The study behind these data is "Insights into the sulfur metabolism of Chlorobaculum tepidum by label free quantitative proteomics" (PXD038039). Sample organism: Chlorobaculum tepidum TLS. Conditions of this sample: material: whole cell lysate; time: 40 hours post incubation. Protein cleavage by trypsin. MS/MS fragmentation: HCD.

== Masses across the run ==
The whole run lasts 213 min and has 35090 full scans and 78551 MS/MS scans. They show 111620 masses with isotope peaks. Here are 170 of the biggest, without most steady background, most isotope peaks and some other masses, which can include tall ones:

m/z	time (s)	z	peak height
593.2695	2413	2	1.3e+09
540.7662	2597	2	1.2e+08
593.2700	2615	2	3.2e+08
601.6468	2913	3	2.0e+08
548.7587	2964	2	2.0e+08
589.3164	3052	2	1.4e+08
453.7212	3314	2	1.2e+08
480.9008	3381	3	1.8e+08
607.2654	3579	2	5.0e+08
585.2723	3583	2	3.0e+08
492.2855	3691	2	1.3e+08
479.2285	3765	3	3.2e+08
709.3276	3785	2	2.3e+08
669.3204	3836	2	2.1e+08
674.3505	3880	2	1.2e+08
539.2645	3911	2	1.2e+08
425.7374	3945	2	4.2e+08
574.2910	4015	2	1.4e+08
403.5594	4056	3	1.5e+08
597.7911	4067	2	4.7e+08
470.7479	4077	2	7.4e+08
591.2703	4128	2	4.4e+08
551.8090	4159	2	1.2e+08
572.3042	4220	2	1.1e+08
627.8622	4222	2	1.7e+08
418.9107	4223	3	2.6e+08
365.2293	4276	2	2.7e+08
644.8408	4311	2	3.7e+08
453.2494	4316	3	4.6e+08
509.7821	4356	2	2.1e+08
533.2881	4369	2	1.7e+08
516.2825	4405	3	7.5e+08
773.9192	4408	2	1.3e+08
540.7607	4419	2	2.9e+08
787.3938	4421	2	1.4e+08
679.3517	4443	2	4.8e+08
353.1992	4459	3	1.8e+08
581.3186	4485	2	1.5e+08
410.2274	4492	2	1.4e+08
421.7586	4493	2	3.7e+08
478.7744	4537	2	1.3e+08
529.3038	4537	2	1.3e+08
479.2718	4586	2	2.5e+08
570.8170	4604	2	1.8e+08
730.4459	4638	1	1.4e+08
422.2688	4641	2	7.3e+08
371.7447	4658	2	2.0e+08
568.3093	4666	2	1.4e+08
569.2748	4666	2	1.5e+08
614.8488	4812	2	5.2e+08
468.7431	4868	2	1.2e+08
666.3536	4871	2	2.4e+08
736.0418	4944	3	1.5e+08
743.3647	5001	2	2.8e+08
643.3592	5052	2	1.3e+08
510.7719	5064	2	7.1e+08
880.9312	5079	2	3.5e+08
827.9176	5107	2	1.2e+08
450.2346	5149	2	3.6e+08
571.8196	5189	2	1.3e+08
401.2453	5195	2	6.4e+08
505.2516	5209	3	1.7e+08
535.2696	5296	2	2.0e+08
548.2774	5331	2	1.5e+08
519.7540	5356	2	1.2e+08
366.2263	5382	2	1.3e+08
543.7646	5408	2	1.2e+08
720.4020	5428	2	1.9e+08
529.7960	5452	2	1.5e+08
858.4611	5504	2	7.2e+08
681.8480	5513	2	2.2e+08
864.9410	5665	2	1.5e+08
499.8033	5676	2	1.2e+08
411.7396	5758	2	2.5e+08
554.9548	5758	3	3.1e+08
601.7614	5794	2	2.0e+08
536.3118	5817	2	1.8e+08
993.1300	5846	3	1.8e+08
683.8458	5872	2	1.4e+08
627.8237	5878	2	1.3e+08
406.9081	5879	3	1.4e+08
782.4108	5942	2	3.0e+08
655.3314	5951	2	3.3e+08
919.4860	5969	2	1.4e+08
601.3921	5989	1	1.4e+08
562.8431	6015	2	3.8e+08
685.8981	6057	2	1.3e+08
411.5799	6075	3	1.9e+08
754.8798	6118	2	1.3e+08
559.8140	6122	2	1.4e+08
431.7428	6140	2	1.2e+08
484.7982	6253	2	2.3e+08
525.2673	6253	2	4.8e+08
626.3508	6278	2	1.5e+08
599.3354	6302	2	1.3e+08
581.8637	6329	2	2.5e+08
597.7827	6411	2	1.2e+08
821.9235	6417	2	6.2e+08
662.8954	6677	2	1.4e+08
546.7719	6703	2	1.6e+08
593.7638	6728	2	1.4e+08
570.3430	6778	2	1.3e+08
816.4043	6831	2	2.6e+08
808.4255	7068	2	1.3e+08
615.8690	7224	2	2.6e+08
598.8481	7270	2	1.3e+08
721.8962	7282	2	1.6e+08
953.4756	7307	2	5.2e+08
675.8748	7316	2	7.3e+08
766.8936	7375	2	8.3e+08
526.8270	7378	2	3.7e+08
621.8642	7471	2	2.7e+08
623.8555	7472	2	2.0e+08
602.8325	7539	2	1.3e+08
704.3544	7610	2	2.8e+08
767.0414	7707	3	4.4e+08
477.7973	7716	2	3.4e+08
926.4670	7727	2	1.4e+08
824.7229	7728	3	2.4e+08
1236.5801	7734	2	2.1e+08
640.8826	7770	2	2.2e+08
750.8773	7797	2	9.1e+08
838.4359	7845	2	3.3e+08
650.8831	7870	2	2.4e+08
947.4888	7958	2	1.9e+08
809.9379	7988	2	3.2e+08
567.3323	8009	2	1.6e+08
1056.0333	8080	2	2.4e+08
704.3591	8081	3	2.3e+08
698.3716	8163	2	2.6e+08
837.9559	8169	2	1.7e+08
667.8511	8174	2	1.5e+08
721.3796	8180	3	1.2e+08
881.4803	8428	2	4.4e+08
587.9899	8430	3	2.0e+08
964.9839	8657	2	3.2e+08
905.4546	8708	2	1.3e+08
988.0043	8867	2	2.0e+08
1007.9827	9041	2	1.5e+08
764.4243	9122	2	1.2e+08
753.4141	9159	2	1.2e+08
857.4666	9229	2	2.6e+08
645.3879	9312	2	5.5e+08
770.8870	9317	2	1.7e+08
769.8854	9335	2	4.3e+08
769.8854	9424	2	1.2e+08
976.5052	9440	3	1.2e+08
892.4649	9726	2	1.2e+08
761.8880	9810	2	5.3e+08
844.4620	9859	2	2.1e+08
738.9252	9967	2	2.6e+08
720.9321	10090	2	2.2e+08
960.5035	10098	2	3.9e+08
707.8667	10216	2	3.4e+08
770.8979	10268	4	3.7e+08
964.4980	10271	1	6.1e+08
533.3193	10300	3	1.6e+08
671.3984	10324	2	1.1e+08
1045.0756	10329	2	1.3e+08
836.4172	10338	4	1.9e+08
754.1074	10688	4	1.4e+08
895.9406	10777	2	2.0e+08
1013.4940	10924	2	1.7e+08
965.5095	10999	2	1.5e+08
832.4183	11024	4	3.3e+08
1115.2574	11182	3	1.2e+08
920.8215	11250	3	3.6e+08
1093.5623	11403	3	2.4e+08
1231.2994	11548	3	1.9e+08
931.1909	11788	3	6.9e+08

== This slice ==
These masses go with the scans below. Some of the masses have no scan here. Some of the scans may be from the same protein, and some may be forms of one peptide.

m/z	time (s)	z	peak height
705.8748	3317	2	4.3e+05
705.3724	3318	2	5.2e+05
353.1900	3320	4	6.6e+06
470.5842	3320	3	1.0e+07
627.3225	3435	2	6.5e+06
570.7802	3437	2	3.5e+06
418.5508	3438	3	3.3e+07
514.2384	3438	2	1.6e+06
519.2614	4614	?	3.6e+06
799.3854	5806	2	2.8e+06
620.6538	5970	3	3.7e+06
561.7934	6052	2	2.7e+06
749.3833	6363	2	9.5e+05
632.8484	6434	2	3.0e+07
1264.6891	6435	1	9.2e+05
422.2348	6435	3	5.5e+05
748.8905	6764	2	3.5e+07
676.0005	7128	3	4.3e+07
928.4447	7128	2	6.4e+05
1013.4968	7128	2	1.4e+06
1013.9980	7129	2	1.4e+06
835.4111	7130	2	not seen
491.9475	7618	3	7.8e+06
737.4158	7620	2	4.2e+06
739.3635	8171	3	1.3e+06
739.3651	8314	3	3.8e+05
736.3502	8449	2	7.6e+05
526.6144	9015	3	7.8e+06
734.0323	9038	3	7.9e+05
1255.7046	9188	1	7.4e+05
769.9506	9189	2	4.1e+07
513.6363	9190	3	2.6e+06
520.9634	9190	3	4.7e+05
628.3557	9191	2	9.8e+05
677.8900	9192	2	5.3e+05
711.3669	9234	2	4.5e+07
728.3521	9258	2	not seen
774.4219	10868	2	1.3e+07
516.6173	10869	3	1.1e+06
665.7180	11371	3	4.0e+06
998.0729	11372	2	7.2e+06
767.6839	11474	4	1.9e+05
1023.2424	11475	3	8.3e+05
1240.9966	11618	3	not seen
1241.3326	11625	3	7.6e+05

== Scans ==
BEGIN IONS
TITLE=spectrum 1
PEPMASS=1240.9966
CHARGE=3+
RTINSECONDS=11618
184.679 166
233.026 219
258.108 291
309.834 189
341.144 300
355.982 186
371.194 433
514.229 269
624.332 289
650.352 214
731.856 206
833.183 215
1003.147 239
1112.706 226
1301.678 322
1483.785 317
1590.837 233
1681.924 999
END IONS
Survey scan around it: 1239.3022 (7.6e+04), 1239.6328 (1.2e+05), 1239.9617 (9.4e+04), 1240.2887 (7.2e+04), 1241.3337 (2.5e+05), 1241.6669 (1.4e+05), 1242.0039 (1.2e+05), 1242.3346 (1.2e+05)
Peak identities: 258.11 = int. GEA, 341.14 = int. PEN, 371.19 = b4, 624.33 = b7-H2O, 1301.68 = y13, 1483.79 = y30++, 1590.84 = y32++, 1681.92 = y17
Likeliest peptide: LGEAVATIPENLAGIAGSLFDPLGINVGDLSDRGAVAK - 60%
Source protein: Ferrous iron transport protein B (feoB-1, Q8KBP3), if the peptide is right

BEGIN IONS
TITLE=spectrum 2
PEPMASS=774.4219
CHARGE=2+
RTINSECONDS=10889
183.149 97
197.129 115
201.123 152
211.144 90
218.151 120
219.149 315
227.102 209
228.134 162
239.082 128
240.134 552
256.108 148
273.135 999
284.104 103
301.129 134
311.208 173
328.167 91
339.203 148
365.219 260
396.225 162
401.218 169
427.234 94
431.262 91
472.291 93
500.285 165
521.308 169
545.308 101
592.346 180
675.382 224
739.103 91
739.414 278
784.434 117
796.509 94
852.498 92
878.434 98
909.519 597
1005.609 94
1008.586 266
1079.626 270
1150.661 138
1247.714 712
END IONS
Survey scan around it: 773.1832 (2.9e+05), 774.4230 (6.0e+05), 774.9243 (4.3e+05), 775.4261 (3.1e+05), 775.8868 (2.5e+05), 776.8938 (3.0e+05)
Peak identities: 201.12 = y2-NH3, 218.15 = y2, 228.13 = int. AVG, 240.13 = int. PAA, 273.14 = a2, 284.10 = b2-NH3, 301.13 = b2, 339.20 = int. PAAV, 365.22 = y3, 396.23 = int. PAAVG, 521.31 = y5, 592.35 = y6, 739.41 = y7, 852.50 = y8, 909.52 = y9, 1008.59 = y10, 1079.63 = y11, 1150.66 = y12, 1247.71 = y13
Likeliest peptide: NWPAAVGLFAGVFAK - 99%
Source protein: Ferrous iron transport protein B (feoB-1, Q8KBP3)

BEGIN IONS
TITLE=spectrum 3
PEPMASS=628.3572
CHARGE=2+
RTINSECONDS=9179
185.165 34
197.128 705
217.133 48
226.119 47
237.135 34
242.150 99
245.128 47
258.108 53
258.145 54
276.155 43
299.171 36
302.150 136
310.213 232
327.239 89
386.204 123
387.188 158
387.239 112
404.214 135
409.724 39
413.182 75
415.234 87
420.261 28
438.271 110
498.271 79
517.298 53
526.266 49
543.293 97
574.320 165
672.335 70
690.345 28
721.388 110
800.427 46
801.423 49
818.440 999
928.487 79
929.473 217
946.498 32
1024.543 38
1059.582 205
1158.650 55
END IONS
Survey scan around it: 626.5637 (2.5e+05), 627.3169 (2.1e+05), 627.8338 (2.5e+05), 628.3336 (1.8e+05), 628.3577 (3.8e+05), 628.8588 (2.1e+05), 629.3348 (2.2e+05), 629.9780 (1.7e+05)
Peak identities: 197.13 = b2, 217.13 = int. PF-CO, 226.12 = int. QP, 242.15 = int. LQ, 245.13 = int. PF, 258.11 = int. QE, 258.15 = y2-H2O, 276.16 = y2, 299.17 = int. GIQ, 302.15 = int. PFG, 310.21 = b3, 386.20 = y3-H2O, 387.19 = y3-NH3, 404.21 = y3, 409.72 = y7++, 415.23 = int. PFGI, 420.26 = b4-H2O, 438.27 = b4, 517.30 = y4, 543.29 = int. PFGIQ, 574.32 = y5, 672.34 = int. PFGIQE, 721.39 = y6, 800.43 = y7-H2O, 818.44 = y7, 928.49 = y8-H2O, 929.47 = y8-NH3, 946.50 = y8, 1059.58 = y9, 1158.65 = y10
Likeliest peptide: PVLQPFGIQEK - 99%
Source protein: Ferrous iron transport protein B (feoB-1, Q8KBP3)

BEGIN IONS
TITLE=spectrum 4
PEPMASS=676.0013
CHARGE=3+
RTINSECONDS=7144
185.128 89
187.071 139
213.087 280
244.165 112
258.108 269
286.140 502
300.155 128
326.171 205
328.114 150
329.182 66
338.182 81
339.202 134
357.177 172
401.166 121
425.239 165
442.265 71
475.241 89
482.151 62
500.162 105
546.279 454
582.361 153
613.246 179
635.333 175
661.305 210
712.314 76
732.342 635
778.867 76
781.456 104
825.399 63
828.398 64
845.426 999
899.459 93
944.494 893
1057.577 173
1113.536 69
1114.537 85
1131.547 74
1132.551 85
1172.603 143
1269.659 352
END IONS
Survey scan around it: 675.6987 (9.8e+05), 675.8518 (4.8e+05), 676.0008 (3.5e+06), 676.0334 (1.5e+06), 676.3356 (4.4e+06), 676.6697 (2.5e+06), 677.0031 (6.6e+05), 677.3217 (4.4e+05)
Peak identities: 185.13 = int. AL, 187.07 = int. AD, 213.09 = int. DP, 258.11 = int. ADA, 286.14 = b3, 300.16 = int. DAL, 326.17 = int. PDI, 328.11 = int. DDP, 329.18 = a4, 338.18 = y2, 357.18 = b4, 401.17 = int. LGDD, 425.24 = int. PDIV, 475.24 = y3, 546.28 = y4, 635.33 = y11++, 661.31 = y5, 732.34 = y6, 778.87 = y14++, 828.40 = y7-NH3, 845.43 = y7, 944.49 = y8, 1057.58 = y9, 1172.60 = y10, 1269.66 = y11
Likeliest peptide: VADALGDDPDIVIADAHYR - 99%
Source protein: Ferrous iron transport protein B (feoB-1, Q8KBP3)
Looks chimeric with: ASSESRPALMTIAQPLQPK [z=3] - 244.17 = y2, 582.36 = y5, 781.46 = y7, 899.46 = b9, 1131.55 = b11

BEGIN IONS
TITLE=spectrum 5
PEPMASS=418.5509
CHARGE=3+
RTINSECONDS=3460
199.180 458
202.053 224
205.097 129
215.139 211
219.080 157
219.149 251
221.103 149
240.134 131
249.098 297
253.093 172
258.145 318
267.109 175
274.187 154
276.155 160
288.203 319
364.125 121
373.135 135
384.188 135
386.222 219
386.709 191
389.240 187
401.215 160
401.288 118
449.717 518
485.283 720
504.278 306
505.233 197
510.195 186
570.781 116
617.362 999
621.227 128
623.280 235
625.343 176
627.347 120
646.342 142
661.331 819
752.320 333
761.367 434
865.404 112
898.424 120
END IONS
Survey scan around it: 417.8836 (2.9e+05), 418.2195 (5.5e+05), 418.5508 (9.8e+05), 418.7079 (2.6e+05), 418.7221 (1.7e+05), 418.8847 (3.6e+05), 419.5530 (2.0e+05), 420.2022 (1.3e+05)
Peak identities: 199.18 = a2, 258.15 = y2-H2O, 276.16 = y2, 373.14 = int. DQE, 389.24 = y3, 449.72 = y7++, 505.23 = y8-H2O++, 510.20 = int. EHDQ, 570.78 = y9++, 646.34 = y5, 761.37 = y6, 865.40 = b7, 898.42 = y7
Likeliest peptide: LLEHDQELEK - 99%
Source protein: Ferrous iron transport protein B (feoB-1, Q8KBP3)

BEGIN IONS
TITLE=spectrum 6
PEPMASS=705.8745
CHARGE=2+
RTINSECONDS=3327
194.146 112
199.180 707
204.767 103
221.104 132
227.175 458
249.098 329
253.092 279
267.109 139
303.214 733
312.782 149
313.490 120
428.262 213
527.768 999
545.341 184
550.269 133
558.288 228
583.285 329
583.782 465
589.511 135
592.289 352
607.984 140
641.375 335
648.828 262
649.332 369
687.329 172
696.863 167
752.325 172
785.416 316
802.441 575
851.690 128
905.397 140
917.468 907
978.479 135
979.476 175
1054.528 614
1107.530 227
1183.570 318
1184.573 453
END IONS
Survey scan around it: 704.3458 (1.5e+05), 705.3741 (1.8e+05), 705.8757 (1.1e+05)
Peak identities: 199.18 = a2, 227.18 = b2, 249.10 = int. EH-H2O, 253.09 = int. HD, 267.11 = int. EH, 303.21 = y2, 527.77 = y8++, 545.34 = y4, 583.29 = y9-H2O++, 583.78 = y9-H2O++ isotope, 592.29 = y9++, 648.83 = y10++, 649.33 = y10++ isotope, 696.86 = prec-NH3++, 785.42 = y6-NH3, 802.44 = y6, 917.47 = y7, 1054.53 = y8, 1107.53 = b9, 1183.57 = y9, 1184.57 = y9 isotope
Likeliest peptide: LLEHDQELEKR at M+1 - 99%
Source protein: Ferrous iron transport protein B (feoB-1, Q8KBP3)

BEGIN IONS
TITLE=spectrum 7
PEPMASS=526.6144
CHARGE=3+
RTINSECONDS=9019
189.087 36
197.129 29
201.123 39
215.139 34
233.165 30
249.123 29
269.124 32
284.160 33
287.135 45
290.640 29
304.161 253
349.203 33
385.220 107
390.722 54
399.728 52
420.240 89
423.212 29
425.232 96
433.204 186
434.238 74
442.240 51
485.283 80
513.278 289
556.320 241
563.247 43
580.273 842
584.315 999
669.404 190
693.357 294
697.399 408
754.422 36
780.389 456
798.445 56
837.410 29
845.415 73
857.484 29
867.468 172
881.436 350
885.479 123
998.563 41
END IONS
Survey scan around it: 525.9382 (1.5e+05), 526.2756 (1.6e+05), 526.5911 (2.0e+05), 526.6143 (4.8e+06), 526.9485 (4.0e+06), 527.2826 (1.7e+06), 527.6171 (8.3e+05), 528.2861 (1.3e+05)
Peak identities: 189.09 = int. TS, 197.13 = int. LT-H2O, 201.12 = int. SL, 215.14 = int. LT, 287.14 = y2-NH3, 290.64 = y4++, 304.16 = y2, 349.20 = b7++, 385.22 = b3, 390.72 = b8-H2O++, 399.73 = b8++, 433.20 = y3, 434.24 = b9-H2O++, 442.24 = b4, 485.28 = a5, 513.28 = b5, 556.32 = a6, 563.25 = y4-NH3, 580.27 = y4, 584.32 = b6, 669.40 = a7, 693.36 = y5, 697.40 = b7, 780.39 = y6, 798.45 = b8, 857.48 = a9, 867.47 = b9-H2O, 881.44 = y7, 885.48 = b9, 998.56 = b10
Likeliest peptide: RLDGAALTSLFEER - 99%
Source protein: Ferrous iron transport protein B (feoB-1, Q8KBP3)

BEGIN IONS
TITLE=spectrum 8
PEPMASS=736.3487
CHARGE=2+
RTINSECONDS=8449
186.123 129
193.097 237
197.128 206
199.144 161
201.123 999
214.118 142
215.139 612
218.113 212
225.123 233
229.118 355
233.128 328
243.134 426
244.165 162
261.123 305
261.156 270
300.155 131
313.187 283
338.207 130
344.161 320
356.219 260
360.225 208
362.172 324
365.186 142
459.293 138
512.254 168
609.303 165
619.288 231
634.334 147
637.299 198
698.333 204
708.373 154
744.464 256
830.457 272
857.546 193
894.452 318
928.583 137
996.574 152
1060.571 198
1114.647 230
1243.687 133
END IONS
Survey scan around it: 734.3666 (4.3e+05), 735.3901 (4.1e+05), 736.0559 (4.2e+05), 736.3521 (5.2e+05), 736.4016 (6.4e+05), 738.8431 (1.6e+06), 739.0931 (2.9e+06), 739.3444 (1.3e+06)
Peak identities: 215.14 = a2, 225.12 = b2-H2O, 243.13 = b2, 300.16 = b3, 365.19 = y3, 512.25 = y4, 634.33 = y5-CH4SO, 698.33 = y5, 830.46 = y7-CH4SO, 894.45 = y7
Likeliest peptide: ELGYDPVWFAM(ox)K - 99%
Source protein: Ferrous iron transport protein B (feoB-1, Q8KBP3)

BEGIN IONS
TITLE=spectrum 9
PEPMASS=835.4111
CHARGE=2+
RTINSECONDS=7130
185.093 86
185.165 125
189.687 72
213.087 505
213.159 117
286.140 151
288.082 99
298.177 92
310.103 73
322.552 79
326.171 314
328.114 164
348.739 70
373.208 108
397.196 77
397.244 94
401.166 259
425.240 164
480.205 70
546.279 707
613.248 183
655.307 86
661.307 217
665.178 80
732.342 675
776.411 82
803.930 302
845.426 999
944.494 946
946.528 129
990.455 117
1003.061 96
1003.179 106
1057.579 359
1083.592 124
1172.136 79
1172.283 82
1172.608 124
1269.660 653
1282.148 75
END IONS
Against scan 4, this peptide measures about 356.17 Da lighter. Recurring here: scan 4's y4, y5, y6, y7, y8, y9, y10 and y11.
Peak identities: 185.09 = int. DP-CO, 185.17 = int. IV-CO, 213.09 = int. DP, 213.16 = int. IV, 286.14 = b3, 288.08 = int. GDD, 326.17 = int. PDI, 328.11 = int. DDP, 401.17 = b4, 425.24 = int. PDIV, 480.21 = b5-H2O, 546.28 = y4, 613.25 = b6, 661.31 = y5, 732.34 = y6, 845.43 = y7, 944.49 = y8, 1057.58 = y9, 1172.61 = y10, 1269.66 = y11
Likeliest peptide: LGDDPDIVIADAHYR - 99%
Source protein: Ferrous iron transport protein B (feoB-1, Q8KBP3)

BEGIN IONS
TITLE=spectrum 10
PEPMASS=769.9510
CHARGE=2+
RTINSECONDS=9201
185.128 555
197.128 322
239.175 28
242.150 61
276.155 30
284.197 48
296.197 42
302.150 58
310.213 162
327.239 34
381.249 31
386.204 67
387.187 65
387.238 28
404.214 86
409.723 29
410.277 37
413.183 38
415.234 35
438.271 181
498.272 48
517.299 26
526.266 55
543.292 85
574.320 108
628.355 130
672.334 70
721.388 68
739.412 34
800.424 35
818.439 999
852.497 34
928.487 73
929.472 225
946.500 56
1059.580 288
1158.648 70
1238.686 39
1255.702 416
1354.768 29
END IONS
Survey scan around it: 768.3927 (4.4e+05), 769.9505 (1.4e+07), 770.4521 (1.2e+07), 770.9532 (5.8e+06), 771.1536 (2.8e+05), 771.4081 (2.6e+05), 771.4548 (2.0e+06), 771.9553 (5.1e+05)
Relative to scan 3, this peptide measures about 283.19 Da heavier. The two peak together, so the shorter may have broken off the longer in the ion source. The peaks in common include scan 3's y4, y5, y6, y7, y7++, y8, y9 and y10.
Peak identities: 185.13 = b2, 197.13 = int. VP, 242.15 = int. LQ, 276.16 = y2, 284.20 = b3, 296.20 = int. VPV, 302.15 = int. PFG, 310.21 = int. IVP, 381.25 = b4, 386.20 = y3-H2O, 387.19 = y3-NH3, 404.21 = y3, 409.72 = y7++, 415.23 = int. PFGI, 438.27 = int. PVLQ, 517.30 = y4, 543.29 = int. PFGIQ, 574.32 = y5, 628.36 = y11++, 672.33 = int. PFGIQE, 721.39 = y6, 800.42 = y7-H2O, 818.44 = y7, 928.49 = y8-H2O, 929.47 = y8-NH3, 946.50 = y8, 1059.58 = y9, 1158.65 = y10, 1238.69 = y11-NH3, 1255.70 = y11, 1354.77 = y12
Likeliest peptide: AIVPVLQPFGIQEK - 99%
Source protein: Ferrous iron transport protein B (feoB-1, Q8KBP3)

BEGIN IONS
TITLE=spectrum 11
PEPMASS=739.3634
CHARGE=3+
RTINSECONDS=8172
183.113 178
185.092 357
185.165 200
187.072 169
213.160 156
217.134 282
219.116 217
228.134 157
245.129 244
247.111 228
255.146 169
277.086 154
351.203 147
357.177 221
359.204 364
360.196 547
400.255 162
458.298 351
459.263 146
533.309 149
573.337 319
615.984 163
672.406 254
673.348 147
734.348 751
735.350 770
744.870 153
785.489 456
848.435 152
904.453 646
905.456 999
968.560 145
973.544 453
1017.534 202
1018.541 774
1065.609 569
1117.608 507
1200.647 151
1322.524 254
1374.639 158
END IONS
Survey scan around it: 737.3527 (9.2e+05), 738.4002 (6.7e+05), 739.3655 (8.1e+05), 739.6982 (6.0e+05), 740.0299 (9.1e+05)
Peak identities: 187.07 = b2, 458.30 = y4, 533.31 = y9++, 744.87 = y12++, 968.56 = y8, 1065.61 = y9
Likeliest peptide: GEPSPFIM(ox)EM(ox)PPYHLPTLK - 90%
Source protein: Ferrous iron transport protein B (feoB-1, Q8KBP3)
Looks chimeric with: VLM(ox)VLGIPYDSPR [z=2] - 213.16 = b2, 359.20 = y3, 360.20 = b3, 459.26 = b4, 734.35 = y6, 904.45 = y8, 1017.53 = y9

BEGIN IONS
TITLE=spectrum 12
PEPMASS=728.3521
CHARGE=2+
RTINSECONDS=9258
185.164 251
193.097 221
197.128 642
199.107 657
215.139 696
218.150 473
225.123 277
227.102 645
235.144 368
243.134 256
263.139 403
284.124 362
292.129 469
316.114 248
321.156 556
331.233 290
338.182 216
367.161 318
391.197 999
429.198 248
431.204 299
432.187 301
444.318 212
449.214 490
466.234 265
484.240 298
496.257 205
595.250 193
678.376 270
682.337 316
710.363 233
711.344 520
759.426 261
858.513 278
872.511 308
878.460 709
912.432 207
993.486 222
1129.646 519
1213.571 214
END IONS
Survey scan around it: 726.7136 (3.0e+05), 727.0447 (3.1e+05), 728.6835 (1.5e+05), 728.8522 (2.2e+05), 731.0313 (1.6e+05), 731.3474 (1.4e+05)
Against scan 8, the neutral mass is about 15.99 Da lighter. Recurring here: that scan's b2. Moved by the same mass: that scan's y4 to 496.26, y5 to 682.34, y7 to 878.46.
Peak identities: 215.14 = a2, 225.12 = b2-H2O, 243.13 = b2, 496.26 = y4, 682.34 = y5, 878.46 = y7, 993.49 = y8, 1213.57 = y10
Likeliest peptide: ELGYDPVWFAMK - 90%
Source protein: Ferrous iron transport protein B (feoB-1, Q8KBP3)

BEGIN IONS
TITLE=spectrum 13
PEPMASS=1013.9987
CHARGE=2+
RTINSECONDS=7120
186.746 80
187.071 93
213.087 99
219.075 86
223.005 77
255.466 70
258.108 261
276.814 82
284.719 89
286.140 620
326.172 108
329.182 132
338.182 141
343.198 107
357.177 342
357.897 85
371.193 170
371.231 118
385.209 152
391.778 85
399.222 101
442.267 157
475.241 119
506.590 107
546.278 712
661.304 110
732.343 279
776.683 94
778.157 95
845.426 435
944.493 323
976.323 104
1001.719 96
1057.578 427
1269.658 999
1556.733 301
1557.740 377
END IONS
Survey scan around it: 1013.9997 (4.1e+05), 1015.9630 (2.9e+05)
Peak identities: 187.07 = int. AD, 213.09 = int. DP, 258.11 = int. ADA, 286.14 = b3, 326.17 = int. PDI, 329.18 = a4, 338.18 = y2, 357.18 = b4, 371.19 = int. ADAL, 399.22 = int. VIAD, 475.24 = y3, 546.28 = y4, 661.30 = y5, 732.34 = y6, 845.43 = y7, 944.49 = y8, 1057.58 = y9, 1269.66 = y11, 1556.73 = y14, 1557.74 = y14 isotope
Likeliest peptide: VADALGDDPDIVIADAHYR at M+1 - 99%
Source protein: Ferrous iron transport protein B (feoB-1, Q8KBP3)

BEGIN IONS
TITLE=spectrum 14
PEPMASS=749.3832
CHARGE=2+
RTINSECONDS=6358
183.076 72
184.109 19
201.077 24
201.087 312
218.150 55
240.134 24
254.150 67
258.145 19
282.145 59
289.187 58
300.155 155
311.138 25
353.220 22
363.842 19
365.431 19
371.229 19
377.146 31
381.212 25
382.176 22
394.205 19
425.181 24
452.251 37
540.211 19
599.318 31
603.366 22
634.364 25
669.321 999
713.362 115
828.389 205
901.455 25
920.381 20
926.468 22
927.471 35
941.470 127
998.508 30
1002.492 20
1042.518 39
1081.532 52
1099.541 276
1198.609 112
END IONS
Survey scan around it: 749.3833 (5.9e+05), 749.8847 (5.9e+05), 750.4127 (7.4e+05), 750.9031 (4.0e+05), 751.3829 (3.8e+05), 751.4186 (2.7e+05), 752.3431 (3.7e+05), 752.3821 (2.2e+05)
Peak identities: 183.08 = b2-H2O, 201.09 = b2, 218.15 = y2, 240.13 = int. VGT-H2O, 258.15 = int. VGT, 282.15 = b3-H2O, 289.19 = y3, 300.16 = b3, 311.14 = int. FY, 371.23 = int. VGTL, 377.15 = int. N(deam)NF, 381.21 = b4-H2O, 382.18 = int. FYA, 425.18 = int. NFY, 452.25 = y4, 540.21 = int. N(deam)NFY, 599.32 = y5, 713.36 = y6, 828.39 = y7, 941.47 = y8, 1042.52 = y9, 1081.53 = y10-H2O, 1099.54 = y10, 1198.61 = y11
Likeliest peptide: EAVVGTLN(deam)NFYAAK - 95%
Source protein: Ferrous iron transport protein B (feoB-1, Q8KBP3)

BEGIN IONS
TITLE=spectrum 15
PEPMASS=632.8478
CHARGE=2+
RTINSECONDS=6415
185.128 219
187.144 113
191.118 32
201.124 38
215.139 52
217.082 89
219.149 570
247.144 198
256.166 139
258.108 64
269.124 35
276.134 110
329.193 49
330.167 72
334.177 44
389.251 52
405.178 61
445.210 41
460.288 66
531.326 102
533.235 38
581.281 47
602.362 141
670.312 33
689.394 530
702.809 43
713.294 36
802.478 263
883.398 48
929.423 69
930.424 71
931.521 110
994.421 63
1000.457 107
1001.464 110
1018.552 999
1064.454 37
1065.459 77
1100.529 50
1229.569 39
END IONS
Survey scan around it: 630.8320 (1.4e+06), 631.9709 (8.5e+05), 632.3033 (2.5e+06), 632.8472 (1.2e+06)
Peak identities: 185.13 = int. AI, 187.14 = int. IT-CO, 201.12 = int. LS, 215.14 = int. IT, 217.08 = int. SE, 219.15 = a2, 247.14 = b2, 256.17 = int. AAI, 330.17 = int. SEL, 334.18 = b3, 389.25 = y3, 445.21 = b4-H2O, 460.29 = y4, 531.33 = y5, 602.36 = y6, 689.39 = y7, 802.48 = y8, 931.52 = y9, 1018.55 = y10
Likeliest peptide: FVSELSAAAITR - 99%
Source protein: Ferrous iron transport protein B (feoB-1, Q8KBP3)

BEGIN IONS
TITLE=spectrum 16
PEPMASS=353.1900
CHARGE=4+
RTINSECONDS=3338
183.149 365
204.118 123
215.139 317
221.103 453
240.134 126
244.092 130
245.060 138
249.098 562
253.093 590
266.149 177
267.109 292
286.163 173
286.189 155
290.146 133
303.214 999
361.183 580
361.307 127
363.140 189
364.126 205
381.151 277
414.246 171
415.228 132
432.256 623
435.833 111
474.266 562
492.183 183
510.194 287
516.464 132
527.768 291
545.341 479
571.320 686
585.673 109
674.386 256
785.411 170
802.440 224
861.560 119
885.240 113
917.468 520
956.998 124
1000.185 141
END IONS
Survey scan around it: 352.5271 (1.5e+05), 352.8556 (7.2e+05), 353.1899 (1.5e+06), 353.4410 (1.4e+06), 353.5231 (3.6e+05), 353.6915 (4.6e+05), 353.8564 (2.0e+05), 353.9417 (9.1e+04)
Against scan 5, this peptide measures about 156.10 Da heavier. Moved by the same mass, divided by the ion's charge: that scan's y2 to 432.26 (y3 here), y3 to 545.34 (y4 here), y5 to 802.44 (y6 here), y6 to 917.47 (y7 here), y7++ to 527.77 (y8++ here).
Peak identities: 286.19 = y2-NH3, 303.21 = y2, 381.15 = int. HDQ, 414.25 = y3-H2O, 415.23 = y3-NH3, 432.26 = y3, 510.19 = int. EHDQ, 527.77 = y8++, 545.34 = y4, 674.39 = y5, 785.41 = y6-NH3, 802.44 = y6, 917.47 = y7
Likeliest peptide: LLEHDQELEKR - 99%
Source protein: Ferrous iron transport protein B (feoB-1, Q8KBP3)

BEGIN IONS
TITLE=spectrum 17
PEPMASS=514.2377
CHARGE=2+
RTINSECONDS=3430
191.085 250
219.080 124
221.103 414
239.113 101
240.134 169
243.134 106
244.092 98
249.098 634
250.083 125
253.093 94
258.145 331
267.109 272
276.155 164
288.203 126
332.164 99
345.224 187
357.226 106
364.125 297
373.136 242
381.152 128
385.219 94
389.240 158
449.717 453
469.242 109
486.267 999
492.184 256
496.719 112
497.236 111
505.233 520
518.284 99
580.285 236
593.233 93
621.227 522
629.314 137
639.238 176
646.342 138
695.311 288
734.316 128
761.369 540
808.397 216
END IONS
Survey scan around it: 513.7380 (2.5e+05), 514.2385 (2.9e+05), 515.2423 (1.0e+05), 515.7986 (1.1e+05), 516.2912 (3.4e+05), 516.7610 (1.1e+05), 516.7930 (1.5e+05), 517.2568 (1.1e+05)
Against scan 5, this peptide measures about 226.17 Da lighter. The two peak together, so the shorter may have broken off the longer in the ion source. Recurring here: scan 5's y2, y3, y5, y6 and y7++. Moved by the same mass: scan 5's b7 to 639.24 (b5 here).
Peak identities: 239.11 = a2, 243.13 = int. EL, 244.09 = int. DQ, 249.10 = b2-H2O, 253.09 = int. HD, 258.15 = y2-H2O, 267.11 = b2, 276.16 = y2, 364.13 = b3-H2O, 373.14 = int. DQE, 381.15 = int. HDQ, 389.24 = y3, 449.72 = y7++, 492.18 = b4-H2O, 505.23 = prec-H2O++, 518.28 = y4, 621.23 = b5-H2O, 629.31 = y5-NH3, 639.24 = b5, 646.34 = y5, 734.32 = b6-H2O, 761.37 = y6
Likeliest peptide: EHDQELEK - 99%
Source protein: Ferrous iron transport protein B (feoB-1, Q8KBP3)

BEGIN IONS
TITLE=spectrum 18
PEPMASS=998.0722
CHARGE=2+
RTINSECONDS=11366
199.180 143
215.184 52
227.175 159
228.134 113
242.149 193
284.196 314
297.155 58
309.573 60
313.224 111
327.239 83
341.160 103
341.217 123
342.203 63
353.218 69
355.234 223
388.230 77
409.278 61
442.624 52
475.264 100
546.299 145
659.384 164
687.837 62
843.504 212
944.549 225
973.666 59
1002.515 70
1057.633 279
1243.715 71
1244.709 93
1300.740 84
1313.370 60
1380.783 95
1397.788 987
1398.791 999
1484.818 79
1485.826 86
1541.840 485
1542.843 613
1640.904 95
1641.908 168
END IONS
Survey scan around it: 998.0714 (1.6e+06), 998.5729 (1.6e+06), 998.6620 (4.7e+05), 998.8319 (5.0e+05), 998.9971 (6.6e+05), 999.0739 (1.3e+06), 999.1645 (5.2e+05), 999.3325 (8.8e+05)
Peak identities: 199.18 = a2, 227.18 = b2, 228.13 = int. GAV, 242.15 = int. LGA, 284.20 = b3, 327.24 = a4, 341.16 = int. PGW, 341.22 = int. LGAV, 355.23 = b4, 388.23 = y4, 475.26 = y5, 546.30 = y6, 659.38 = y7, 843.50 = y9, 944.55 = y10, 1057.63 = y11, 1243.72 = y12, 1244.71 = y12 isotope, 1300.74 = y13, 1397.79 = y14, 1398.79 = y14 isotope, 1484.82 = y15, 1485.83 = y15 isotope, 1541.84 = y16, 1542.84 = y16 isotope, 1640.90 = y17, 1641.91 = y17 isotope
Likeliest peptide: LLGAVGSPGWLTALLASGVGR - 99%
Source protein: Ferrous iron transport protein B (feoB-1, Q8KBP3)

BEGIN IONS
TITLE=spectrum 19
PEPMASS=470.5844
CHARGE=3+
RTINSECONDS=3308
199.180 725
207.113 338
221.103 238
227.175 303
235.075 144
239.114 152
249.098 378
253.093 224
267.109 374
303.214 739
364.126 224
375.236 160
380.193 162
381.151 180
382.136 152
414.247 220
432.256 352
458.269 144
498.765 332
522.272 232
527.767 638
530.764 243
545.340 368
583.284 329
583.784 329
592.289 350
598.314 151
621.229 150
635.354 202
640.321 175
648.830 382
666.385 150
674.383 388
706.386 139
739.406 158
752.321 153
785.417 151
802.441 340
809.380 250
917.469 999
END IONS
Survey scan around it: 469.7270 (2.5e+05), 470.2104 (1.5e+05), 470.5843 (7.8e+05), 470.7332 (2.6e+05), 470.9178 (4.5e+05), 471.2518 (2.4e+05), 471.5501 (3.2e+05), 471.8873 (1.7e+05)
Same neutral mass as scan 16, at another charge. The peaks in common include that scan's y2, y3, y4, y5, y6, y7 and y8++.
Peak identities: 199.18 = a2, 227.18 = b2, 239.11 = int. EH-CO, 249.10 = int. EH-H2O, 253.09 = int. HD, 267.11 = int. EH, 303.21 = y2, 364.13 = int. EHD-H2O, 380.19 = int. LEH, 381.15 = int. HDQ, 382.14 = int. EHD, 414.25 = y3-H2O, 432.26 = y3, 527.77 = y8++, 545.34 = y4, 583.28 = y9-H2O++, 583.78 = y9-H2O++ isotope, 592.29 = y9++, 640.32 = y10-NH3++, 648.83 = y10++, 674.38 = y5, 785.42 = y6-NH3, 802.44 = y6, 917.47 = y7
Likeliest peptide: LLEHDQELEKR - 99%
Source protein: Ferrous iron transport protein B (feoB-1, Q8KBP3)

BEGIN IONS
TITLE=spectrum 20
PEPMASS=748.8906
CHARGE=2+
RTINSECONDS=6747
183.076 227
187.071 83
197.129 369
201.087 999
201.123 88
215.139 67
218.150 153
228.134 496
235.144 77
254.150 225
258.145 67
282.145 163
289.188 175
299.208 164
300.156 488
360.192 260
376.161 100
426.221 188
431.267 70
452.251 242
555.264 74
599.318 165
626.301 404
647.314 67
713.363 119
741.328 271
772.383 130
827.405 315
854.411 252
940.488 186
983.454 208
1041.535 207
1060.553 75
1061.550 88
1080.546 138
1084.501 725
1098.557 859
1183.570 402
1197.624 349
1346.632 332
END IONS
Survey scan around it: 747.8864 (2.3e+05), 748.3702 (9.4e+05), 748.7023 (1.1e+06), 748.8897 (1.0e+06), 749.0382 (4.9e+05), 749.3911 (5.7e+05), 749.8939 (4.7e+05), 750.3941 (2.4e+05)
Against scan 14, this peptide measures about 0.99 Da lighter. Shared peaks include scan 14's b2, b3, y2, y3, y4, y5 and y6. Shifted by that mass: scan 14's y7 to 827.41, y8 to 940.49, y9 to 1041.54, y10 to 1098.56, y11 to 1197.62.
Peak identities: 183.08 = b2-H2O, 197.13 = int. TL-H2O, 201.09 = b2, 201.12 = y2-NH3, 215.14 = int. TL, 218.15 = y2, 258.15 = int. VGT, 282.15 = b3-H2O, 289.19 = y3, 300.16 = b3, 376.16 = int. NNF, 452.25 = y4, 599.32 = y5, 713.36 = y6, 827.41 = y7, 940.49 = y8, 1041.54 = y9, 1080.55 = y10-H2O, 1098.56 = y10, 1197.62 = y11
Likeliest peptide: EAVVGTLNNFYAAK - 99%
Source protein: Ferrous iron transport protein B (feoB-1, Q8KBP3)
Looks chimeric with: GLGVSTGEPVYVTEIDAEHNR [z=3] - 228.13 = b3, 426.22 = y3, 555.26 = y4, 626.30 = y5, 741.33 = y6, 854.41 = y7, 983.45 = y8, 1084.50 = y9, 1183.57 = y10, 1346.63 = y11

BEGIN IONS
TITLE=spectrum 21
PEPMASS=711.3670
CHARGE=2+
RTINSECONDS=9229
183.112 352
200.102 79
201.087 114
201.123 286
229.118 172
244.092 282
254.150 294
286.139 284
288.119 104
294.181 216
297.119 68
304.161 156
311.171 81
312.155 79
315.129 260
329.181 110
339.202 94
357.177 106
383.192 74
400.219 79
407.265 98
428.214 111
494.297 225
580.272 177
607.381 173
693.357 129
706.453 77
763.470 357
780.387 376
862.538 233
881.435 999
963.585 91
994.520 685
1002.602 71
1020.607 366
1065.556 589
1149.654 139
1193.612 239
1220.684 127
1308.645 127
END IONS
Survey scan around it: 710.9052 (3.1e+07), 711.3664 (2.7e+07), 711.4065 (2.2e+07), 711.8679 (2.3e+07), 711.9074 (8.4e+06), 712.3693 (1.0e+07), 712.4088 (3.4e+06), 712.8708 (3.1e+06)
Compared with scan 7, this peptide measures about 156.10 Da lighter. The peaks in common include that scan's y2, y4, y5, y6 and y7. Shifted by that mass: scan 7's b3 to 229.12 (b2 here), b4 to 286.14 (b3 here), b5 to 357.18 (b4 here), b6 to 428.21 (b5 here).
Peak identities: 200.10 = int. GAA, 201.12 = a2, 229.12 = b2, 244.09 = int. DGA, 286.14 = b3, 304.16 = y2, 315.13 = int. DGAA, 329.18 = a4, 357.18 = b4, 400.22 = a5, 428.21 = b5, 580.27 = y4, 693.36 = y5, 780.39 = y6, 881.44 = y7, 994.52 = y8, 1065.56 = y9, 1193.61 = y11, 1308.65 = y12
Likeliest peptide: LDGAALTSLFEER - 99%
Source protein: Ferrous iron transport protein B (feoB-1, Q8KBP3)
Looks chimeric with: LSAEGTVGVISLFK [z=2] - 294.18 = y2, 407.27 = y3, 494.30 = y4, 607.38 = y5, 706.45 = y6, 763.47 = y7, 862.54 = y8, 963.59 = y9, 1020.61 = y10, 1149.65 = y11, 1220.68 = y12

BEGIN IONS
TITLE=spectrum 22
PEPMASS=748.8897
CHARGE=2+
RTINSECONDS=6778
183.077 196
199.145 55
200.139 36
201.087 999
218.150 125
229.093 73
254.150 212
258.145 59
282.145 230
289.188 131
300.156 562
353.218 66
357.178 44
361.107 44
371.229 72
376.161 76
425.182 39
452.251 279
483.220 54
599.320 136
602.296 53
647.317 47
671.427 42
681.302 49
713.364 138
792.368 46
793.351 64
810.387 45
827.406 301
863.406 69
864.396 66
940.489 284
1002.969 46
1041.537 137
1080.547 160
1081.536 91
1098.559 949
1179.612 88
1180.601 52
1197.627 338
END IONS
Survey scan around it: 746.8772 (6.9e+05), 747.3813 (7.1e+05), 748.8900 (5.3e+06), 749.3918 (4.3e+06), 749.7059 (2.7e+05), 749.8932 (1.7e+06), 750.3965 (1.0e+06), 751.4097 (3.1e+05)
The same precursor as scan 20. Recurring here: scan 20's y4, y5, y6, y7, y8, y9, y10 and y11.
Peak identities: 183.08 = b2-H2O, 199.15 = int. VV, 200.14 = y2-H2O, 201.09 = b2, 218.15 = y2, 229.09 = int. NN, 258.15 = int. VGT, 282.15 = b3-H2O, 289.19 = y3, 300.16 = b3, 371.23 = int. VGTL, 376.16 = int. NNF, 425.18 = int. NFY, 452.25 = y4, 599.32 = y5, 713.36 = y6, 810.39 = y7-NH3, 827.41 = y7, 940.49 = y8, 1041.54 = y9, 1080.55 = y10-H2O, 1081.54 = y10-NH3, 1098.56 = y10, 1179.61 = y11-H2O, 1180.60 = y11-NH3, 1197.63 = y11
Likeliest peptide: EAVVGTLNNFYAAK - 99%
Source protein: Ferrous iron transport protein B (feoB-1, Q8KBP3)

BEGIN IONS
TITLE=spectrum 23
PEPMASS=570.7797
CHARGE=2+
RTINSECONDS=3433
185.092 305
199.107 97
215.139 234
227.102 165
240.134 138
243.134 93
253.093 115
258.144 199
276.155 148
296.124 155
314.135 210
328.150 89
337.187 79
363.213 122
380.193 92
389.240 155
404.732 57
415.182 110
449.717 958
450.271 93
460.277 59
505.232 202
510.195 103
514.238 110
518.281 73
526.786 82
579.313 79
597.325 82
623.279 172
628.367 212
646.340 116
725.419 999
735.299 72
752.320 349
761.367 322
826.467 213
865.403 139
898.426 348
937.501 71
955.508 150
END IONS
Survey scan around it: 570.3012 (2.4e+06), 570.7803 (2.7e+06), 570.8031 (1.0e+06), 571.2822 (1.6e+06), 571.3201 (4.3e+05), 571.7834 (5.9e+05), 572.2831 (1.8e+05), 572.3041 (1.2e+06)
Compared with scan 17, this peptide measures about 113.08 Da heavier. The two peak together, so the shorter may have broken off the longer in the ion source. Recurring here: that scan's y2, y3, y4, y5, y6 and y7++. Moved by the same mass: scan 17's b2 to 380.19 (b3 here), b5 to 752.32 (b6 here).
Peak identities: 215.14 = a2, 243.13 = b2, 253.09 = int. HD, 258.14 = y2-H2O, 276.16 = y2, 380.19 = b3, 389.24 = y3, 449.72 = y7++, 505.23 = y8-H2O++, 510.20 = int. EHDQ, 514.24 = y8++, 518.28 = y4, 623.28 = b5, 646.34 = y5, 735.30 = b6-NH3, 752.32 = b6, 761.37 = y6, 865.40 = b7, 898.43 = y7
Likeliest peptide: LEHDQELEK - 99%
Source protein: Ferrous iron transport protein B (feoB-1, Q8KBP3)

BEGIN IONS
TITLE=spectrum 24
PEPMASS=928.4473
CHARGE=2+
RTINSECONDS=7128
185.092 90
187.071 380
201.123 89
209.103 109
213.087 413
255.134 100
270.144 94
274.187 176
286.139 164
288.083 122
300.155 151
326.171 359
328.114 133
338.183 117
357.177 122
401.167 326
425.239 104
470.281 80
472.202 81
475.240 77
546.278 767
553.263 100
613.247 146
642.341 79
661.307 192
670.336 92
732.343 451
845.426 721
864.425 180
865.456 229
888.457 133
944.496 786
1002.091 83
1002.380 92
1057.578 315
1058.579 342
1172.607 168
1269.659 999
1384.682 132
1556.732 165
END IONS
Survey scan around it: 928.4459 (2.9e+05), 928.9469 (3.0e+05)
Against scan 4, the neutral mass is about 170.10 Da lighter. The two peak together, so the shorter may have broken off the longer in the ion source. The peaks in common include that scan's y4, y5, y6, y7, y8, y9, y10 and y11. Moved by the same mass: scan 4's b4 to 187.07 (b2 here).
Peak identities: 185.09 = int. DP-CO, 187.07 = b2, 209.10 = int. AH, 213.09 = int. DP, 286.14 = int. LGD, 288.08 = int. GDD, 300.16 = b3, 326.17 = int. PDI, 328.11 = int. DDP, 338.18 = y2, 357.18 = b4, 401.17 = int. LGDD, 425.24 = int. PDIV, 472.20 = b5, 475.24 = y3, 546.28 = y4, 661.31 = y5, 732.34 = y6, 845.43 = y7, 944.50 = y8, 1057.58 = y9, 1058.58 = y9 isotope, 1172.61 = y10, 1269.66 = y11, 1384.68 = y12, 1556.73 = y14
Likeliest peptide: DALGDDPDIVIADAHYR - 99%
Source protein: Ferrous iron transport protein B (feoB-1, Q8KBP3)

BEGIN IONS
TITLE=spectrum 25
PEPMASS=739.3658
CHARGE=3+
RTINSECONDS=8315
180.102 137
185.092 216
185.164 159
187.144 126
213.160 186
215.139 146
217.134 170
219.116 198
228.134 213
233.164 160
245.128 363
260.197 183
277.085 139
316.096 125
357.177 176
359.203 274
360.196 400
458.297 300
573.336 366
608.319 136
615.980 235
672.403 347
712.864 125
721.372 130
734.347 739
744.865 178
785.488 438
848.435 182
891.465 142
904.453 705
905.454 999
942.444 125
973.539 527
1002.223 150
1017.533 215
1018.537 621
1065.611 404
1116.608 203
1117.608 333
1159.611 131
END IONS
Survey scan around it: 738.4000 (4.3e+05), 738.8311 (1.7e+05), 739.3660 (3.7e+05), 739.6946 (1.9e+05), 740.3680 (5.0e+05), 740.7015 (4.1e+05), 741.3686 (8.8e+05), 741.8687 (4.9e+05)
The same precursor as scan 11, but 2 min later. Recurring here: scan 11's y4, y9 and y12++.
Peak identities: 260.20 = y2, 458.30 = y4, 712.86 = y12-CH4SO++, 744.87 = y12++, 1065.61 = y9
Likeliest peptide: GEPSPFIM(ox)EM(ox)PPYHLPTLK - 60%
Source protein: Ferrous iron transport protein B (feoB-1, Q8KBP3), if the peptide is right
Looks chimeric with: VLM(ox)VLGIPYDSPR [z=2] - 213.16 = b2, 359.20 = y3, 360.20 = b3, 734.35 = y6, 904.45 = y8, 1017.53 = y9, 1116.61 = y10

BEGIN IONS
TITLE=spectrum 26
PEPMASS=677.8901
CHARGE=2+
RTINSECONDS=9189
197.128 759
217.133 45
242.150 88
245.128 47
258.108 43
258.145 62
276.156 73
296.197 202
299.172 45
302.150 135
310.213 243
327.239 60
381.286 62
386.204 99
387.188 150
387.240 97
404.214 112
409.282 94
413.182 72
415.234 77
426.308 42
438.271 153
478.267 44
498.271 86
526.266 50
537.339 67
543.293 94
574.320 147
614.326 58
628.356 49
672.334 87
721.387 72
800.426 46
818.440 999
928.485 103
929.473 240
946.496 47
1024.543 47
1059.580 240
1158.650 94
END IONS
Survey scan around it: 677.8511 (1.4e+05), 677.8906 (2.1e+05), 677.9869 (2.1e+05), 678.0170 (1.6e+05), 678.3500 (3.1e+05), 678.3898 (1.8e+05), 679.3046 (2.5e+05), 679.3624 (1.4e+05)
Relative to scan 3, this peptide measures about 99.07 Da heavier. The two peak together, so the shorter may have broken off the longer in the ion source. Recurring here: that scan's y2, y3, y5, y6, y7, y8, y9 and y10. Shifted by that mass: that scan's b2 to 296.20 (b3 here), b3 to 409.28 (b4 here), b4 to 537.34 (b5 here).
Peak identities: 197.13 = b2, 217.13 = int. PF-CO, 242.15 = int. LQ, 245.13 = int. PF, 258.11 = int. QE, 258.15 = y2-H2O, 276.16 = y2, 296.20 = b3, 299.17 = int. GIQ, 302.15 = int. PFG, 310.21 = int. PVL, 381.29 = a4, 386.20 = y3-H2O, 387.19 = y3-NH3, 404.21 = y3, 409.28 = b4, 415.23 = int. PFGI, 438.27 = int. PVLQ, 537.34 = b5, 543.29 = int. PFGIQ, 574.32 = y5, 628.36 = y11++, 672.33 = int. PFGIQE, 721.39 = y6, 800.43 = y7-H2O, 818.44 = y7, 928.49 = y8-H2O, 929.47 = y8-NH3, 946.50 = y8, 1059.58 = y9, 1158.65 = y10
Likeliest peptide: VPVLQPFGIQEK - 99%
Source protein: Ferrous iron transport protein B (feoB-1, Q8KBP3)

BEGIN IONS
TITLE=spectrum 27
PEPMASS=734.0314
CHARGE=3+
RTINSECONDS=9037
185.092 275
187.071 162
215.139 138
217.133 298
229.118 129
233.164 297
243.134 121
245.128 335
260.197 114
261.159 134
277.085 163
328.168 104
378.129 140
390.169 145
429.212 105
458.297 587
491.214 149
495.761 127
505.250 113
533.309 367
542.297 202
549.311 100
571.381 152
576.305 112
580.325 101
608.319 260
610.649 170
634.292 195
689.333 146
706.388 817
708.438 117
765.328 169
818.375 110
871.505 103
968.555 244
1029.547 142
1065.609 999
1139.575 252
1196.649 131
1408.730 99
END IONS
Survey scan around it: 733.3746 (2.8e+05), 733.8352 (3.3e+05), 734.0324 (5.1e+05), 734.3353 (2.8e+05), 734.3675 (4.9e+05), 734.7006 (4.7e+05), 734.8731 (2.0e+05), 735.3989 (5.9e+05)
Compared with scan 11, this peptide measures about 16.00 Da lighter. Recurring here: that scan's b2, y4, y8, y9 and y9++.
Peak identities: 187.07 = b2, 260.20 = y2, 390.17 = int. IM(ox)E, 429.21 = int. PSPF, 458.30 = y4, 505.25 = int. PFIM(ox), 533.31 = y9++, 542.30 = int. PSPFI, 571.38 = y5, 608.32 = int. PPYHL, 634.29 = int. PFIM(ox)E, 689.33 = int. PSPFIM(ox), 708.44 = y6, 765.33 = int. PFIM(ox)EM, 871.51 = y7, 968.56 = y8, 1065.61 = y9, 1196.65 = y10, 1408.73 = y12-CH4SO
Likeliest peptide: GEPSPFIM(ox)EMPPYHLPTLK - 95%
Source protein: Ferrous iron transport protein B (feoB-1, Q8KBP3)

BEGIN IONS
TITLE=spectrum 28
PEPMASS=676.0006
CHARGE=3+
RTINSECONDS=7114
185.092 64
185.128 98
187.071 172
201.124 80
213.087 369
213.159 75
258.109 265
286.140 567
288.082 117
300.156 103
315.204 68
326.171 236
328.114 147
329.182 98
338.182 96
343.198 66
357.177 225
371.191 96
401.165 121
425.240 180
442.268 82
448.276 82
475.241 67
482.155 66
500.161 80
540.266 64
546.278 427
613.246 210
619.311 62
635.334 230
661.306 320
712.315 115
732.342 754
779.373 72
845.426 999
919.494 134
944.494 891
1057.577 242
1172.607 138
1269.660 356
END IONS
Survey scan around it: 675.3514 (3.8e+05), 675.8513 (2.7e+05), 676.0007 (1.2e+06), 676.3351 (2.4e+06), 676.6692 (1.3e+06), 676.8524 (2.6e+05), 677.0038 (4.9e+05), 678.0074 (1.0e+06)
The same precursor as scan 4. The peaks in common include scan 4's y5, y6, y7, y8, y9, y10, y11 and y11++.
Peak identities: 185.09 = int. DP-CO, 185.13 = int. AL, 187.07 = int. AD, 213.09 = int. DP, 213.16 = int. IV, 258.11 = int. ADA, 286.14 = b3, 288.08 = int. GDD, 300.16 = int. DAL, 326.17 = int. PDI, 328.11 = int. DDP, 329.18 = a4, 338.18 = y2, 357.18 = b4, 371.19 = int. ADAL, 401.17 = int. LGDD, 425.24 = int. PDIV, 475.24 = y3, 546.28 = y4, 635.33 = y11++, 661.31 = y5, 732.34 = y6, 845.43 = y7, 944.49 = y8, 1057.58 = y9, 1172.61 = y10, 1269.66 = y11
Likeliest peptide: VADALGDDPDIVIADAHYR - 99%
Source protein: Ferrous iron transport protein B (feoB-1, Q8KBP3)

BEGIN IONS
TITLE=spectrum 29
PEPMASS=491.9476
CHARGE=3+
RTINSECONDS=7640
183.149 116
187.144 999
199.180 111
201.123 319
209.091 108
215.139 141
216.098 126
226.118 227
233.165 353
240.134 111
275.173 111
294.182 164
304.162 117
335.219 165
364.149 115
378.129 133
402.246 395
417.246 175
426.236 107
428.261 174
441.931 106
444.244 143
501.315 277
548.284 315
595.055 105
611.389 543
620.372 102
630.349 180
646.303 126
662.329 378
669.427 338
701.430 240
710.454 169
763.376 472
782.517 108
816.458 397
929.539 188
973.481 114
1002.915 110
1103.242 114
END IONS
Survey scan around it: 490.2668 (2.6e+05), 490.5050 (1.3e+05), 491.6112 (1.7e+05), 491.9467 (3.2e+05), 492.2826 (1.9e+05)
Peak identities: 187.14 = a2, 215.14 = b2, 402.25 = y3, 444.24 = int. LSDK, 501.32 = y4, 630.35 = y11++, 701.43 = y6, 816.46 = y7, 929.54 = y8
Likeliest peptide: TLSDKIDSLVLNR - 98%
Source protein: Ferrous iron transport protein B (feoB-1, Q8KBP3)

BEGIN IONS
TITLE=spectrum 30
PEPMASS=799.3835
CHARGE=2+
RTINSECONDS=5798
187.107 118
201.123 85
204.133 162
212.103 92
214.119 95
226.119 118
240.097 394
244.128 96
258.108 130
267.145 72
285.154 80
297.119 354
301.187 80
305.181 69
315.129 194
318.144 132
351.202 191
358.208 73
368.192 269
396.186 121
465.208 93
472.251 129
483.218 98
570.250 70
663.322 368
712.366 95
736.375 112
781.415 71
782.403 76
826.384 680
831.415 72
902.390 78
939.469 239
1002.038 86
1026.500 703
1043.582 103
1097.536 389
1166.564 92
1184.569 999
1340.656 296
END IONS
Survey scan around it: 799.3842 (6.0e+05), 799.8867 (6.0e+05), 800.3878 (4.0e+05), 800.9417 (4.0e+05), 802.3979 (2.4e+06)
Peak identities: 187.11 = int. VS, 201.12 = int. SI, 214.12 = int. VN, 226.12 = int. GVS-H2O, 240.10 = b2-H2O, 244.13 = int. GVS, 258.11 = b2, 285.15 = int. QGV, 297.12 = b3-H2O, 315.13 = b3, 318.14 = int. SMV, 396.19 = b4-H2O, 483.22 = b5-H2O, 663.32 = y6, 826.38 = y7, 939.47 = y8, 1026.50 = y9, 1097.54 = y10, 1166.56 = y11-H2O, 1184.57 = y11, 1340.66 = y13
Likeliest peptide: EQGVSASIYGSMVNR - 99%
Source protein: Ferrous iron transport protein B (feoB-1, Q8KBP3)

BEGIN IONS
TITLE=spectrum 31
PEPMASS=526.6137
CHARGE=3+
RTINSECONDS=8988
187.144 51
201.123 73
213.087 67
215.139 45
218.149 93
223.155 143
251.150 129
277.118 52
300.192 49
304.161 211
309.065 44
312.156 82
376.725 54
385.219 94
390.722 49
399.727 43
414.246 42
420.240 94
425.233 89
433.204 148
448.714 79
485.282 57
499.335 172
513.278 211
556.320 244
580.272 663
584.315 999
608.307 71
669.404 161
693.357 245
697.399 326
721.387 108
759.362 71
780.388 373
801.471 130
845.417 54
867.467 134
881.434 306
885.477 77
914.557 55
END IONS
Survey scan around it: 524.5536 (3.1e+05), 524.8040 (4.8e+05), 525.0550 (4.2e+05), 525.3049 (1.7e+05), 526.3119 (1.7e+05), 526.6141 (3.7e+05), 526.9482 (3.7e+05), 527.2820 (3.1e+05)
The same precursor as scan 7. Recurring here: scan 7's b8++, b9, y2, y3, y4, y5, y6 and y7.
Peak identities: 187.14 = int. LT-CO, 201.12 = int. SL, 215.14 = int. LT, 277.12 = int. FE, 304.16 = y2, 385.22 = b3, 390.72 = b8-H2O++, 399.73 = b8++, 433.20 = y3, 485.28 = a5, 513.28 = b5, 556.32 = a6, 580.27 = y4, 584.32 = b6, 669.40 = a7, 693.36 = y5, 697.40 = b7, 780.39 = y6, 867.47 = b9-H2O, 881.43 = y7, 885.48 = b9
Likeliest peptide: RLDGAALTSLFEER - 99%
Source protein: Ferrous iron transport protein B (feoB-1, Q8KBP3)

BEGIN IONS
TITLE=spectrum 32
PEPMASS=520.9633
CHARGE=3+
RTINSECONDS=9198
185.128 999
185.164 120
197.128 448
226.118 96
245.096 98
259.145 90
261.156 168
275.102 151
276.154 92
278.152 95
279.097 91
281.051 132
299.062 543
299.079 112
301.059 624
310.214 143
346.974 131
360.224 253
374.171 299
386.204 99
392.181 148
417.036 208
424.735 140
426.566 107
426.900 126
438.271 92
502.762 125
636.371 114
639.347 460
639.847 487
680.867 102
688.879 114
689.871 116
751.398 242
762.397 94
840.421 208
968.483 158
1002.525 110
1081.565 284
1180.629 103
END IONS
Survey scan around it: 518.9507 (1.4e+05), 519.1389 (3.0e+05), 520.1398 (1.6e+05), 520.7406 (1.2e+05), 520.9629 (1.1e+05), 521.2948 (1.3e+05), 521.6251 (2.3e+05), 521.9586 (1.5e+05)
Peak identities: 185.13 = b2, 310.21 = int. IVP, 426.57 = y11+++, 426.90 = y11+++ isotope, 438.27 = int. PVLQ, 639.35 = y11++, 639.85 = y11++ isotope, 688.88 = y12++, 840.42 = y7, 968.48 = y8, 1081.57 = y9, 1180.63 = y10
Likeliest peptide: AIVPVLQPFGIQEK and a sodium ion in place of a proton (+21.982 Da), position not fixed by the fragments - 40%
Source protein: Ferrous iron transport protein B (feoB-1, Q8KBP3), if the peptide is right

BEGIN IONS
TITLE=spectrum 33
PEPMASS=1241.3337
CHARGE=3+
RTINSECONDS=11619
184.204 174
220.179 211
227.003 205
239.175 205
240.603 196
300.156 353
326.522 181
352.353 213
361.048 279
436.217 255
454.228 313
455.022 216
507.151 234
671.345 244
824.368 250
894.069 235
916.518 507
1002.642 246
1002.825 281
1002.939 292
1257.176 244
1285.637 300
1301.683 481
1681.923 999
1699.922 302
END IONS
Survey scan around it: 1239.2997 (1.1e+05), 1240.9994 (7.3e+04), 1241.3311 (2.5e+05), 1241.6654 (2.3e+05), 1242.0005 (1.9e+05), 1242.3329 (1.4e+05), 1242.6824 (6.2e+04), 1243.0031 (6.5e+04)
Peak identities: 300.16 = b3, 454.23 = int. IPEN, 916.52 = y9, 1257.18 = y26++, 1301.68 = y13, 1681.92 = y17
Likeliest peptide: LGEAVATIPENLAGIAGSLFDPLGINVGDLSDRGAVAK at M+1 - 60%
Source protein: Ferrous iron transport protein B (feoB-1, Q8KBP3), if the peptide is right

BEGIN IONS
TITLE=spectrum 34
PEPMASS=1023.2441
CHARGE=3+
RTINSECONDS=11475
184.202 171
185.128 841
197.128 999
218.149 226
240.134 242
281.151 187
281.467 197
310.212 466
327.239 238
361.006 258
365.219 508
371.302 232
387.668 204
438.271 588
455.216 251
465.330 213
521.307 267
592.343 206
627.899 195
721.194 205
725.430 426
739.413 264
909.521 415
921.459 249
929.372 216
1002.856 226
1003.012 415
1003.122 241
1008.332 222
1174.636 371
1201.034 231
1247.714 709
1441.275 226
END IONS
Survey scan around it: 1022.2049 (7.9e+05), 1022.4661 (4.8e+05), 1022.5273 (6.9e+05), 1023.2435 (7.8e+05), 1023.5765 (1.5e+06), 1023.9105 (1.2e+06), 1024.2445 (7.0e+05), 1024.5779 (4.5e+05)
Relative to scan 2, the neutral mass is about 1519.88 Da heavier. Shared peaks include scan 2's y2, y3, y5, y6, y7, y9 and y13.
Peak identities: 185.13 = b2, 218.15 = y2, 240.13 = int. PAA, 310.21 = int. IVP, 365.22 = y3, 438.27 = int. PVLQ, 521.31 = y5, 592.34 = y6, 739.41 = y7, 909.52 = y9, 1247.71 = y13
Likeliest peptide: AIVPVLQPFGIQEKNWPAAVGLFAGVFAK - 90%
Source protein: Ferrous iron transport protein B (feoB-1, Q8KBP3)

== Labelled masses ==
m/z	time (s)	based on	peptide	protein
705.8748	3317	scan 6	LLEHDQELEKR at M+1	feoB-1
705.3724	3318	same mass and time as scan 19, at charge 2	LLEHDQELEKR	feoB-1
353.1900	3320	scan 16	LLEHDQELEKR	feoB-1
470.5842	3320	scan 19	LLEHDQELEKR	feoB-1
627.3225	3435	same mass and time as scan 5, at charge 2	LLEHDQELEK	feoB-1
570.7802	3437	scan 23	LEHDQELEK	feoB-1
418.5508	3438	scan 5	LLEHDQELEK	feoB-1
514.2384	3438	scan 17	EHDQELEK	feoB-1
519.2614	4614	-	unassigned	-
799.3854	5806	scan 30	EQGVSASIYGSMVNR	feoB-1
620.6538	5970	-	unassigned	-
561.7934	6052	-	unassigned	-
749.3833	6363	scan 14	EAVVGTLN(deam)NFYAAK	feoB-1
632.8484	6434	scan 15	FVSELSAAAITR	feoB-1
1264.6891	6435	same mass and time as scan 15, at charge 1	FVSELSAAAITR	feoB-1
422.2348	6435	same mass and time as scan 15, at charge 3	FVSELSAAAITR	feoB-1
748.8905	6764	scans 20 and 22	EAVVGTLNNFYAAK	feoB-1
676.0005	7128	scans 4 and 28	VADALGDDPDIVIADAHYR	feoB-1
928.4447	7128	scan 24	DALGDDPDIVIADAHYR	feoB-1
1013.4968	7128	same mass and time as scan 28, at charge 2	VADALGDDPDIVIADAHYR	feoB-1
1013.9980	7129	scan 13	VADALGDDPDIVIADAHYR at M+1	feoB-1
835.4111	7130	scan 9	LGDDPDIVIADAHYR	feoB-1
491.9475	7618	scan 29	TLSDKIDSLVLNR	feoB-1
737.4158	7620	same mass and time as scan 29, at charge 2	TLSDKIDSLVLNR	feoB-1
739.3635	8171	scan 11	GEPSPFIM(ox)EM(ox)PPYHLPTLK	feoB-1
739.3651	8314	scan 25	GEPSPFIM(ox)EM(ox)PPYHLPTLK (uncertain)	feoB-1, if the peptide is right
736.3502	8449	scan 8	ELGYDPVWFAM(ox)K	feoB-1
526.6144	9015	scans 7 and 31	RLDGAALTSLFEER	feoB-1
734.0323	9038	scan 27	GEPSPFIM(ox)EMPPYHLPTLK	feoB-1
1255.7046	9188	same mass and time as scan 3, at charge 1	PVLQPFGIQEK	feoB-1
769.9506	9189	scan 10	AIVPVLQPFGIQEK	feoB-1
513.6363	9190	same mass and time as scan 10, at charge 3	AIVPVLQPFGIQEK	feoB-1
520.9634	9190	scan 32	AIVPVLQPFGIQEK, carrying a sodium ion in place of a proton (+21.982 Da) at an undetermined site (only a guess)	feoB-1, if the peptide is right
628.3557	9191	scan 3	PVLQPFGIQEK	feoB-1
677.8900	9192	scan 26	VPVLQPFGIQEK	feoB-1
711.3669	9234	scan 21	LDGAALTSLFEER	feoB-1
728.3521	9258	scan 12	ELGYDPVWFAMK	feoB-1
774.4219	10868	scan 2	NWPAAVGLFAGVFAK	feoB-1
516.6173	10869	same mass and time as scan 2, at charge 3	NWPAAVGLFAGVFAK	feoB-1
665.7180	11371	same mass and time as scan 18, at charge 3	LLGAVGSPGWLTALLASGVGR	feoB-1
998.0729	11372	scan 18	LLGAVGSPGWLTALLASGVGR	feoB-1
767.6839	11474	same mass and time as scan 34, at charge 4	AIVPVLQPFGIQEKNWPAAVGLFAGVFAK	feoB-1
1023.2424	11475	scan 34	AIVPVLQPFGIQEKNWPAAVGLFAGVFAK	feoB-1
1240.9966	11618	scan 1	LGEAVATIPENLAGIAGSLFDPLGINVGDLSDRGAVAK (uncertain)	feoB-1, if the peptide is right
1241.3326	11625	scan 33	LGEAVATIPENLAGIAGSLFDPLGINVGDLSDRGAVAK at M+1 (uncertain)	feoB-1, if the peptide is right

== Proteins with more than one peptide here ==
- Scans 2, 3, 4, 5, 6, 7, 8, 9, 10, 11, 12, 13, 14, 15, 16, 17, 18, 19, 20, 21, 22, 23, 24, 26, 27, 28, 29, 30, 31 and 34: 21 peptides of Ferrous iron transport protein B (feoB-1, Q8KBP3). These scans cover residues 215-250, 253-283, 290-302, 346-366, 501-519, 575-617 and 674-688 of its 791 residues. Scans 1, 25, 32 and 33 may belong here too.